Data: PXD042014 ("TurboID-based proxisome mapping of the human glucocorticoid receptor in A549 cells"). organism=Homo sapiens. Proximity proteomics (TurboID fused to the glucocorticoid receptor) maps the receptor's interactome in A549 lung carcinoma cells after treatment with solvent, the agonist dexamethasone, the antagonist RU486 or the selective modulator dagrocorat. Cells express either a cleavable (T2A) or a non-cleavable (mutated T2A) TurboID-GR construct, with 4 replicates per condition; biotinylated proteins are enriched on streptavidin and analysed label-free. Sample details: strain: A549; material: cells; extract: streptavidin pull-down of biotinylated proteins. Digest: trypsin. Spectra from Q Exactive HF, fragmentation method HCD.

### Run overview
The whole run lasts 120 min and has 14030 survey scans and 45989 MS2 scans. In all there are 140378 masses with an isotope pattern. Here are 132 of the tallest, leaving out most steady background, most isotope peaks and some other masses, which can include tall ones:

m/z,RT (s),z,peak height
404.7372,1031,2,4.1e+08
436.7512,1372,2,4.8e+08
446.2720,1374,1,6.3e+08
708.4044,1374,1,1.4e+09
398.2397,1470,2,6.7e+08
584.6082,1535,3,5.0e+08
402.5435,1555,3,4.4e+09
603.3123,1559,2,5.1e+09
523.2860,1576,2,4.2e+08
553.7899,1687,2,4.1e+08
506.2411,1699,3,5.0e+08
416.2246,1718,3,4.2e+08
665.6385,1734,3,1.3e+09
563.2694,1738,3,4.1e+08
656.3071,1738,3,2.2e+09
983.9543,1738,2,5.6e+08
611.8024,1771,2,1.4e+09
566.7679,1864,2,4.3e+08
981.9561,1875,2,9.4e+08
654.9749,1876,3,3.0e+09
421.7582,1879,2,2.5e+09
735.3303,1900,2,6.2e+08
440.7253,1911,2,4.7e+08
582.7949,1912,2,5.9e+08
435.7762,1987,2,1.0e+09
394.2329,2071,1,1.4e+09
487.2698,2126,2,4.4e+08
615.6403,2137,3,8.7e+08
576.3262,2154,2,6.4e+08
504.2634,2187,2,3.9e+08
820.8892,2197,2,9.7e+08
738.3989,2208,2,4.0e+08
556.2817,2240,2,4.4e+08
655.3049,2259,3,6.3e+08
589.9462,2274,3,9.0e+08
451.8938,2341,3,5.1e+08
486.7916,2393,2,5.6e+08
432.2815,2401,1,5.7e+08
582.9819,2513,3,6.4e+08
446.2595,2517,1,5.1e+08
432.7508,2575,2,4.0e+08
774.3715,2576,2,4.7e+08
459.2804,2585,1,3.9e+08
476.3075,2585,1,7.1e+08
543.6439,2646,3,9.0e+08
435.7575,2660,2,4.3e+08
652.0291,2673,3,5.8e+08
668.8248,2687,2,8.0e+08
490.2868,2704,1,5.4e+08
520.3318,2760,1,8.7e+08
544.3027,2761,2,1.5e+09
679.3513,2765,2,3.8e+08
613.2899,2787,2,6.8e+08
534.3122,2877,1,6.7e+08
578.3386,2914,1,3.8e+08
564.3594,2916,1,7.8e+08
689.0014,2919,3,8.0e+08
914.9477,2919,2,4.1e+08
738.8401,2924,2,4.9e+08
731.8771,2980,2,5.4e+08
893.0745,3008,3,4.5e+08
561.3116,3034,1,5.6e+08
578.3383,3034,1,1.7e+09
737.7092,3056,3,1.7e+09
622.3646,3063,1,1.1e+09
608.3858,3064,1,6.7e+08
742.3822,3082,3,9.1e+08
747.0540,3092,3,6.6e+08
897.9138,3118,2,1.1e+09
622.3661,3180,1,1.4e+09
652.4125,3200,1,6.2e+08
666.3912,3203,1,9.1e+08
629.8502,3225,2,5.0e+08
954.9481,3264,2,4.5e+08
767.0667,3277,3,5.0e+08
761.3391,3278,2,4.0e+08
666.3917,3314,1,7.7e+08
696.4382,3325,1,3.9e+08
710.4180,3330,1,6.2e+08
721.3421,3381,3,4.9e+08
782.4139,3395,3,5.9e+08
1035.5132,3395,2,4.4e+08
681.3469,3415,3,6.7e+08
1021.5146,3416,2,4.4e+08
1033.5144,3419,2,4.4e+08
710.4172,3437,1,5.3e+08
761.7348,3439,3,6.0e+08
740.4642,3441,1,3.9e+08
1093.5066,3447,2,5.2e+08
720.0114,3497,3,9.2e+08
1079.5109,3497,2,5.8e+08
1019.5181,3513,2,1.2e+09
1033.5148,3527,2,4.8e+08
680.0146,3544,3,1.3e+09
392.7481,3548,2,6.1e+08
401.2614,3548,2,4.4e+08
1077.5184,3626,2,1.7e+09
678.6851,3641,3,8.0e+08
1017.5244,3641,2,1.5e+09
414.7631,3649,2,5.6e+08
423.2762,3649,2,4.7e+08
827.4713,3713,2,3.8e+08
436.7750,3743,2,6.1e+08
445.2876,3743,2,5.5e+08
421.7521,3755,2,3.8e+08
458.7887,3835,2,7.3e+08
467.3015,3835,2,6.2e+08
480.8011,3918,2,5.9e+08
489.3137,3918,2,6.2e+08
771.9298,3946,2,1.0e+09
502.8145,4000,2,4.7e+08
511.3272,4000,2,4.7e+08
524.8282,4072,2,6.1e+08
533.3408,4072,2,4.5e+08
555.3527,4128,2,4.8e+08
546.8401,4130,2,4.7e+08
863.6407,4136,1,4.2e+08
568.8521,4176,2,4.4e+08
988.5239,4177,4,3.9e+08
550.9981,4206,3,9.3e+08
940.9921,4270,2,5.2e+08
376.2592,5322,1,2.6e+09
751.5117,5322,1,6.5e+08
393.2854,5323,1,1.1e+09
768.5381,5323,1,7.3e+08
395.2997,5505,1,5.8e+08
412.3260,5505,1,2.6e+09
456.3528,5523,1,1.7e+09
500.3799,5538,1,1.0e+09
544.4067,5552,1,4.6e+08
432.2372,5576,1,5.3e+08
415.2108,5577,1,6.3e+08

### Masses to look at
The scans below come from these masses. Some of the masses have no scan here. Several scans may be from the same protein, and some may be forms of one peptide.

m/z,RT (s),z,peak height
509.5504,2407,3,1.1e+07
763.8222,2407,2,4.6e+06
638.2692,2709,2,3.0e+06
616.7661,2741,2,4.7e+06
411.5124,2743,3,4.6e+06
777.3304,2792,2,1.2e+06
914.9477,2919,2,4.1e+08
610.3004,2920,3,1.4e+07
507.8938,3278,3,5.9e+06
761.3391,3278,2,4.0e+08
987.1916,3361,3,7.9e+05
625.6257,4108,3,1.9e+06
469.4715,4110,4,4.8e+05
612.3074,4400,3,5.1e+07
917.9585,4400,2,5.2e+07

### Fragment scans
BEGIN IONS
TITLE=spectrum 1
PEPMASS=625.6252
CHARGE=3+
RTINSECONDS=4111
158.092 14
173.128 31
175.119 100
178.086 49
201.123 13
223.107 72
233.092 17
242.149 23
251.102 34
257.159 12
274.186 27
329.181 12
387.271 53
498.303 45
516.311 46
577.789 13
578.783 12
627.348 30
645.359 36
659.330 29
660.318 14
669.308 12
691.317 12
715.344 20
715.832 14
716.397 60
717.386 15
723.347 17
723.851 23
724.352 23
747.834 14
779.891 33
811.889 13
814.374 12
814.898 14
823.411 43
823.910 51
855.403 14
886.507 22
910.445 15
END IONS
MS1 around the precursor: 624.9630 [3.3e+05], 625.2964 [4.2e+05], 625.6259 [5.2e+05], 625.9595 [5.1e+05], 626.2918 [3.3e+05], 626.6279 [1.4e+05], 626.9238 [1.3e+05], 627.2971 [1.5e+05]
Call: YSLQYYM[Oxidation]GLAEELVR and an aluminium ion in place of three protons (+23.958 Da), position not fixed by the fragments, fairly high, 90%
Ion assignments: 175.12 y1 +R; 274.19 y2 +V; 387.27 y3 +L; 516.31 y4 +E; 669.31 y5 +E[Cation:Al]; 910.45 y8 +GLA; 251.10 b2 +YS; 158.09 y1-NH3; 257.16 y2-NH3; 498.30 y4-H2O; 747.83 y12-NH3(2+); 233.09 b2-H2O; 223.11 a2; 173.13 internal-SL-CO; 201.12 internal-SL; 242.15 internal-LQ; 329.18 internal-SLQ

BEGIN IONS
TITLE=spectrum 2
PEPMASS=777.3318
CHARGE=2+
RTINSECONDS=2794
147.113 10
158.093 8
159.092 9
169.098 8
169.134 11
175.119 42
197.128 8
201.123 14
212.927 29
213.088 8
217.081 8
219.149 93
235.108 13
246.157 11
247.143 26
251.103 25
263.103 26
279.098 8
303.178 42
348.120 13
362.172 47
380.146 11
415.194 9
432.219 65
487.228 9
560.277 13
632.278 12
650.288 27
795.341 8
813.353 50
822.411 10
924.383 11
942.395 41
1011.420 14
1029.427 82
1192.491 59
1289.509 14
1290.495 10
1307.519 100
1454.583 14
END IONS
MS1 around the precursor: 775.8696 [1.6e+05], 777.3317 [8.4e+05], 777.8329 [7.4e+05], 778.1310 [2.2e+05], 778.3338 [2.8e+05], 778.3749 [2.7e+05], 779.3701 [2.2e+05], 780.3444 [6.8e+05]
Call: VFDYSEYW[Dioxidation]EGAR, fairly high, 90%
Ion assignments: 175.12 y1 +R; 246.16 y2 +A; 303.18 y3 +G; 432.22 y4 +E; 650.29 y5 +W[Dioxidation]; 813.35 y6 +Y; 942.40 y7 +E; 1029.43 y8 +S; 1192.49 y9 +Y; 1307.52 y10 +D; 1454.58 y11 +F; 247.14 b2 +VF; 362.17 b3 +D; 158.09 y1-NH3; 415.19 y4-NH3; 632.28 y5-H2O; 795.34 y6-H2O; 924.38 y7-H2O; 1011.42 y8-H2O; 1289.51 y10-H2O; 1290.50 b10-H2O; 219.15 a2; 217.08 internal-SE; 235.11 internal-FD-CO; 251.10 internal-YS; 263.10 internal-FD; 279.10 internal-DY; 348.12 internal-W[Dioxidation]E; 380.15 internal-YSE; 159.09 W immonium

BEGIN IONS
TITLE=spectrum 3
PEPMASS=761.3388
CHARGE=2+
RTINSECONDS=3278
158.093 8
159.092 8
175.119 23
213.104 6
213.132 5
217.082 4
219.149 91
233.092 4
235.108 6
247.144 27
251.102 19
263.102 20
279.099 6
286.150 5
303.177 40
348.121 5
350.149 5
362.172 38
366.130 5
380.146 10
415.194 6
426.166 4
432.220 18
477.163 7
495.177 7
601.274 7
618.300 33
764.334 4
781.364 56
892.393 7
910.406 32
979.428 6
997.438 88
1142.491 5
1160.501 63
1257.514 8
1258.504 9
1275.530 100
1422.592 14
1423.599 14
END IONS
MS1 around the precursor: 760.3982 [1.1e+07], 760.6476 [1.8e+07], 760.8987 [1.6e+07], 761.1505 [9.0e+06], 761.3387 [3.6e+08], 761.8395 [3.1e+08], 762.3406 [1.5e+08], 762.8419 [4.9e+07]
Against scan 2, the neutral mass is about 31.99 Da lighter. The peaks in common include that scan's b2, b3, y1, y3 and y4. Moved by the same mass: scan 2's y5 to 618.30, y6 to 781.36, y7 to 910.41, y8 to 997.44, y9 to 1160.50.
Call: VFDYSEYWEGAR, high, 99%
Ion assignments: 175.12 y1 +R; 303.18 y3 +GA; 432.22 y4 +E; 618.30 y5 +W; 781.36 y6 +Y; 910.41 y7 +E; 997.44 y8 +S; 1160.50 y9 +Y; 1275.53 y10 +D; 1422.59 y11 +F; 247.14 b2 +VF; 362.17 b3 +D; 158.09 y1-NH3; 286.15 y3-NH3; 415.19 y4-NH3; 601.27 y5-NH3; 764.33 y6-NH3; 892.39 y7-H2O; 979.43 y8-H2O; 1142.49 y9-H2O; 1257.51 y10-H2O; 1258.50 b10-H2O; 219.15 a2; 217.08 internal-SE; 233.09 internal-YS-H2O; 235.11 internal-FD-CO; 251.10 internal-YS; 263.10 internal-FD; 279.10 internal-DY; 348.12 internal-DYS-H2O; 350.15 internal-YW; 366.13 internal-DYS; 380.15 internal-YSE; 426.17 internal-FDY; 159.09 W immonium; 1423.60 y11+i

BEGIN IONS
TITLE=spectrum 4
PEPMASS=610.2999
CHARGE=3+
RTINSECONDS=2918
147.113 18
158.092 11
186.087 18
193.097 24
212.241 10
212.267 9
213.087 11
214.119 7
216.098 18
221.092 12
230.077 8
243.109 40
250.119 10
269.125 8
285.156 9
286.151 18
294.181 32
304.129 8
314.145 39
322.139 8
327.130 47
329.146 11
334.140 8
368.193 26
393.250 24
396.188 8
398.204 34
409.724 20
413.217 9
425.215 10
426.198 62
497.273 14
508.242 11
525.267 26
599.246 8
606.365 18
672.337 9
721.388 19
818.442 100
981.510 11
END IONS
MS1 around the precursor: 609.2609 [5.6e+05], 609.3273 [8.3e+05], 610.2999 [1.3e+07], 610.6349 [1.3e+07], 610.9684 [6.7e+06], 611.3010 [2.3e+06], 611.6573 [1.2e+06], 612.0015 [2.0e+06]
Call: GANAVGYTNYPDNVVFK, high, 99%
Ion assignments: 147.11 y1 +K; 294.18 y2 +F; 393.25 y3 +V; 606.37 y5 +NV; 721.39 y6 +D; 818.44 y7 +P; 409.72 y7(2+); 981.51 y8 +Y; 243.11 b3 +GAN; 314.15 b4 +A; 413.22 b5 +V; 396.19 b5-NH3; 286.15 a4; 158.09 internal-AN-CO; 186.09 internal-AN; 193.10 internal-GY-CO; 213.09 internal-PD; 214.12 internal-NV; 216.10 internal-TN; 221.09 internal-GY; 230.08 internal-DN; 285.16 internal-NAV; 304.13 internal-GYT-H2O; 322.14 internal-GYT; 327.13 internal-PDN; 329.15 internal-DNV; 426.20 internal-PDNV; 525.27 internal-PDNVV; 672.34 internal-PDNVVF

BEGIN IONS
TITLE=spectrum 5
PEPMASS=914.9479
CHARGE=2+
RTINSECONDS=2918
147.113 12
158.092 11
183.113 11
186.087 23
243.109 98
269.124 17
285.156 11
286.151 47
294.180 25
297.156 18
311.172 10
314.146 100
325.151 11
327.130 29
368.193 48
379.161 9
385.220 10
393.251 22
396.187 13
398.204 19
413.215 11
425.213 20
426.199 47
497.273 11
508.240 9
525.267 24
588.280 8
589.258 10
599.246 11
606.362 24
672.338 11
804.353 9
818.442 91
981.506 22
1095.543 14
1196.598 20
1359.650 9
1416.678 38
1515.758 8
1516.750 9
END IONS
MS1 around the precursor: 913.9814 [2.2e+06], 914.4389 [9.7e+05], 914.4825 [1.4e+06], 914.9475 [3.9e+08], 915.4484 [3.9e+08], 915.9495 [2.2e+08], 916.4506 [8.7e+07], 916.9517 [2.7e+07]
The same neutral mass as scan 4, in a different charge state and at about the same time. Shared peaks include scan 4's b4, b5, y1, y2, y3, y5, y7 and y8.
Call: GANAVGYTNYPDNVVFK, high, 99%
Ion assignments: 147.11 y1 +K; 294.18 y2 +F; 393.25 y3 +V; 606.36 y5 +NV; 818.44 y7 +PD; 981.51 y8 +Y; 1095.54 y9 +N; 1196.60 y10 +T; 1359.65 y11 +Y; 1416.68 y12 +G; 1515.76 y13 +V; 243.11 b3 +GAN; 314.15 b4 +A; 413.22 b5 +V; 396.19 b5-NH3; 286.15 a4; 385.22 a5; 158.09 internal-AN-CO; 186.09 internal-AN; 285.16 internal-NAV; 327.13 internal-PDN; 379.16 internal-YTN; 426.20 internal-PDNV; 525.27 internal-PDNVV; 672.34 internal-PDNVVF; 1516.75 y13+i

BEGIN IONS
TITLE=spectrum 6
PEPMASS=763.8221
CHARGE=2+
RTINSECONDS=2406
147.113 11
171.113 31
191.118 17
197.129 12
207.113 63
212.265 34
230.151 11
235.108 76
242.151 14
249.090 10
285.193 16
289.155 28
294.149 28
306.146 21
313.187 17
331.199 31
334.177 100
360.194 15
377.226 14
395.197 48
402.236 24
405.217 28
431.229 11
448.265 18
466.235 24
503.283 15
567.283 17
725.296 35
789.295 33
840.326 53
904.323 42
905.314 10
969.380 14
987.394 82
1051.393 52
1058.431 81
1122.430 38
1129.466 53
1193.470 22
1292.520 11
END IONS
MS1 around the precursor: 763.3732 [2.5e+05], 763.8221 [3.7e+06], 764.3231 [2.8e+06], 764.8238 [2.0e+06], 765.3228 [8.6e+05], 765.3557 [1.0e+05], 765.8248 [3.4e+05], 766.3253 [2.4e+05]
Call: GLYAAFDC[Cysteinyl]TATM[Oxidation]K, fairly high, 90%
Ion assignments: 147.11 y1 +K; 294.15 y2 +M[Oxidation]; 395.20 y3 +T; 466.24 y4 +A; 567.28 y5 +T; 789.30 y6 +C[Cysteinyl]; 904.32 y7 +D; 1051.39 y8 +F; 1122.43 y9 +A; 1193.47 y10 +A; 171.11 b2 +GL; 334.18 b3 +Y; 405.22 b4 +A; 230.15 y2-CH4SO; 331.20 y3-CH4SO; 402.24 y4-CH4SO; 503.28 y5-CH4SO; 725.30 y6-CH4SO; 840.33 y7-CH4SO; 987.39 y8-CH4SO; 1058.43 y9-CH4SO; 1129.47 y10-CH4SO; 306.15 internal-YAA

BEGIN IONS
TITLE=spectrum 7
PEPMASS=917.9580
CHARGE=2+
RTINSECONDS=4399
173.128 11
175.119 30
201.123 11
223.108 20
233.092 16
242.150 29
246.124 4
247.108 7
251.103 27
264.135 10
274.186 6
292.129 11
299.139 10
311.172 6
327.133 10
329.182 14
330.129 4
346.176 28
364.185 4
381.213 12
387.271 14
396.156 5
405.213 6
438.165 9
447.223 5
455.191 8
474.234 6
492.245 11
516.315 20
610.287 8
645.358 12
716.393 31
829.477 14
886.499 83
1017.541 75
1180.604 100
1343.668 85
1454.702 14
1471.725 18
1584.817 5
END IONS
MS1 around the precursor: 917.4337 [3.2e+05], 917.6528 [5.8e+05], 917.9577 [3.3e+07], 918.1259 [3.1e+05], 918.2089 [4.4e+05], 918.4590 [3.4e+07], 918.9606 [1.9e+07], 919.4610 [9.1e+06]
Compared with scan 1, this peptide measures about 39.95 Da lighter. Shared peaks include scan 1's b2, y1, y2, y3 and y4.
Call: YSLQYYMGLAEELVR, high, 99%
Ion assignments: 175.12 y1 +R; 274.19 y2 +V; 387.27 y3 +L; 516.32 y4 +E; 645.36 y5 +E; 716.39 y6 +A; 829.48 y7 +L; 886.50 y8 +G; 1017.54 y9 +M; 1180.60 y10 +Y; 1343.67 y11 +Y; 1471.73 y12 +Q; 1584.82 y13 +L; 251.10 b2 +YS; 364.19 b3 +L; 492.25 b4 +Q; 1454.70 y12-NH3; 233.09 b2-H2O; 346.18 b3-H2O; 474.23 b4-H2O; 223.11 a2; 173.13 internal-SL-CO; 201.12 internal-SL; 242.15 internal-LQ; 264.14 internal-QY-CO; 292.13 internal-QY; 299.14 internal-YY-CO; 311.17 internal-SLQ-H2O; 327.13 internal-YY; 329.18 internal-SLQ; 330.13 internal-AEE; 405.21 internal-LQY; 455.19 internal-QYY

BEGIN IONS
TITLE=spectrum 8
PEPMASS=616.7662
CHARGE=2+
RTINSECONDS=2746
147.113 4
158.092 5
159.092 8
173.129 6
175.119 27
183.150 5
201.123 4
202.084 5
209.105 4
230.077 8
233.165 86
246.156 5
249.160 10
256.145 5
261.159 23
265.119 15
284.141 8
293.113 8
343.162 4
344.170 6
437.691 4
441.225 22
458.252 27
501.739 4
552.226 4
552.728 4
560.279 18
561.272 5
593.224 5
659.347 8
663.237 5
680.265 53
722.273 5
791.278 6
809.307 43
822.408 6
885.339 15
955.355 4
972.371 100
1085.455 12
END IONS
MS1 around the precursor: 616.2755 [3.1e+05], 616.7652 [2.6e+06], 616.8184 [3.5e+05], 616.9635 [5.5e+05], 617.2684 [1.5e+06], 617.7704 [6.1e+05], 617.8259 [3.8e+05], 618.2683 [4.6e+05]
Call: FLYEC[Cysteinyl]PWR, fairly high, 90%
Ion assignments: 175.12 y1 +R; 458.25 y3 +PW; 680.27 y4 +C[Cysteinyl]; 809.31 y5 +E; 972.37 y6 +Y; 1085.46 y7 +L; 261.16 b2 +FL; 158.09 y1-NH3; 344.17 y2-NH3; 441.23 y3-NH3; 663.24 y4-NH3; 233.17 a2; 256.15 internal-PW-CO; 265.12 internal-YE-CO; 284.14 internal-PW; 293.11 internal-YE; 159.09 W immonium

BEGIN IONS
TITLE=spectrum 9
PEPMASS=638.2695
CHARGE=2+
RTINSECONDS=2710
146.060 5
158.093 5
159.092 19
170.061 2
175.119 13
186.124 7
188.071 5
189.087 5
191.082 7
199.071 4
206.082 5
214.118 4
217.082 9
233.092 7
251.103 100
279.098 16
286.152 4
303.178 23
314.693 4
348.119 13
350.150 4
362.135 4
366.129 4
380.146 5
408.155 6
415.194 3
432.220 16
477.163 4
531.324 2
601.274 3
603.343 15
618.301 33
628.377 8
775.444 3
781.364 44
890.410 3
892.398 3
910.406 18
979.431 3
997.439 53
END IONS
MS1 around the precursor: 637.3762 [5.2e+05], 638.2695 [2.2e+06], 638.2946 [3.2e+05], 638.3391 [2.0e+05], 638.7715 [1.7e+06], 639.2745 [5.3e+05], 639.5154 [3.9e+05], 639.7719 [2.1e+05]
Relative to scan 3, this peptide measures about 246.14 Da lighter. Shared peaks include that scan's y1, y3, y4, y5, y6, y7 and y8.
Call: DYSEYWEGAR, high, 99%
Ion assignments: 175.12 y1 +R; 303.18 y3 +GA; 432.22 y4 +E; 618.30 y5 +W; 781.36 y6 +Y; 910.41 y7 +E; 997.44 y8 +S; 279.10 b2 +DY; 366.13 b3 +S; 158.09 y1-NH3; 286.15 y3-NH3; 415.19 y4-NH3; 601.27 y5-NH3; 892.40 y7-H2O; 979.43 y8-H2O; 348.12 b3-H2O; 477.16 b4-H2O; 251.10 a2; 189.09 internal-SE-CO; 199.07 internal-SE-H2O; 217.08 internal-SE; 350.15 internal-YW; 362.14 internal-YSE-H2O; 380.15 internal-YSE; 159.09 W immonium

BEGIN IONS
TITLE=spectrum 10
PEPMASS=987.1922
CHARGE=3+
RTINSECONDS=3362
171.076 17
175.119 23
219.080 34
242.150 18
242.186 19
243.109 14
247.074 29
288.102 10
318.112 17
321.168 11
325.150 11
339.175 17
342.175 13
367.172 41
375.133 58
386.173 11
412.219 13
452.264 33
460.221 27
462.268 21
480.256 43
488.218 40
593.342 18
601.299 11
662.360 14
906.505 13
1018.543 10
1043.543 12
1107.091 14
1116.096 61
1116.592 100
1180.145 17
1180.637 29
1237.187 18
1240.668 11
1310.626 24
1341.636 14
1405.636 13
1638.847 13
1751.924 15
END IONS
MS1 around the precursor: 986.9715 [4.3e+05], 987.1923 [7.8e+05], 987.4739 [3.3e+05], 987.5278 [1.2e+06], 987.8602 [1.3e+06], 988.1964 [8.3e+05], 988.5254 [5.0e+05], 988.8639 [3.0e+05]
Call: AGTHILCIKDM[Oxidation]AGLLKPTACTMLVSSLR, low, 55%
Ion assignments: 175.12 y1 +R; 462.27 y4 +SSL; 906.51 y8; 1240.67 y23(2+); 367.17 b4; 480.26 b5 +I; 593.34 b6 +L; 1310.63 b13-NH3; 1018.54 b20-H2O(2+); 339.18 a4; 452.26 a5; 242.15 internal-AGL; 460.22 internal-CIKD

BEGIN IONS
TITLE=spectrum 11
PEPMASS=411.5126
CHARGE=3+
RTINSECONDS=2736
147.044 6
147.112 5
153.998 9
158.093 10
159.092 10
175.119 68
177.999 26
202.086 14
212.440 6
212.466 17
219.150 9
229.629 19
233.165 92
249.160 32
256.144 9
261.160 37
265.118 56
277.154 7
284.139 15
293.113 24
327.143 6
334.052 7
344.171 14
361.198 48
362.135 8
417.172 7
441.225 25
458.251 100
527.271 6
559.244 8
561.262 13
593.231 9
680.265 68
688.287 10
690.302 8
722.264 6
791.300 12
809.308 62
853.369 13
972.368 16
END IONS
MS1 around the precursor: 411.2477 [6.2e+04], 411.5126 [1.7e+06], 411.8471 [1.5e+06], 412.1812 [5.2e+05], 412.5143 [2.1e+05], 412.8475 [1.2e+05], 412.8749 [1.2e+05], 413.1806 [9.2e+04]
The same neutral mass as scan 8, at another charge and at about the same time. Recurring here: that scan's b2, y1, y3, y4, y5 and y6.
Call: FLYEC[Cysteinyl]PWR, fairly high, 90%
Ion assignments: 175.12 y1 +R; 361.20 y2 +W; 458.25 y3 +P; 229.63 y3(2+); 680.27 y4 +C[Cysteinyl]; 809.31 y5 +E; 972.37 y6 +Y; 261.16 b2 +FL; 158.09 y1-NH3; 344.17 y2-NH3; 441.23 y3-NH3; 791.30 y5-H2O; 233.17 a2; 249.16 internal-LY-CO; 256.14 internal-PW-CO; 265.12 internal-YE-CO; 277.15 internal-LY; 284.14 internal-PW; 293.11 internal-YE; 159.09 W immonium

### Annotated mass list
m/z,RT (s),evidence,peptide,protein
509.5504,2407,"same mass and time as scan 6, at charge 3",GLYAAFDC[Cysteinyl]TATM[Oxidation]K,PC
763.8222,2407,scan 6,GLYAAFDC[Cysteinyl]TATM[Oxidation]K,PC
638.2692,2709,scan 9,DYSEYWEGAR,PC
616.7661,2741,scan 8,FLYEC[Cysteinyl]PWR,PC
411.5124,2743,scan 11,FLYEC[Cysteinyl]PWR,PC
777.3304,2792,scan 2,VFDYSEYW[Dioxidation]EGAR,PC
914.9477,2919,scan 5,GANAVGYTNYPDNVVFK,PC
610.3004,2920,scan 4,GANAVGYTNYPDNVVFK,PC
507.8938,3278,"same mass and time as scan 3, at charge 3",VFDYSEYWEGAR,PC
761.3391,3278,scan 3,VFDYSEYWEGAR,PC
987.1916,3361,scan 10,AGTHILCIKDM[Oxidation]AGLLKPTACTMLVSSLR (uncertain),"PC, if the peptide is right"
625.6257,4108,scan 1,"YSLQYYM[Oxidation]GLAEELVR and an aluminium ion in place of three protons (+23.958 Da), position not fixed by the fragments",PC
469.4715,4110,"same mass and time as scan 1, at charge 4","YSLQYYM[Oxidation]GLAEELVR plus an aluminium ion in place of three protons (+23.958 Da), site not determined",PC
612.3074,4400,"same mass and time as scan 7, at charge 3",YSLQYYMGLAEELVR,PC
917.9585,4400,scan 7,YSLQYYMGLAEELVR,PC

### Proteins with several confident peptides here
- Scans 1, 2, 3, 4, 5, 6, 7, 8, 9 and 11: 6 peptides of Pyruvate carboxylase, mitochondrial (PC, P11498). These scans cover residues 618-625, 645-661, 718-732 and 831-855 of its 1178 residues. Scan 10 may belong here too.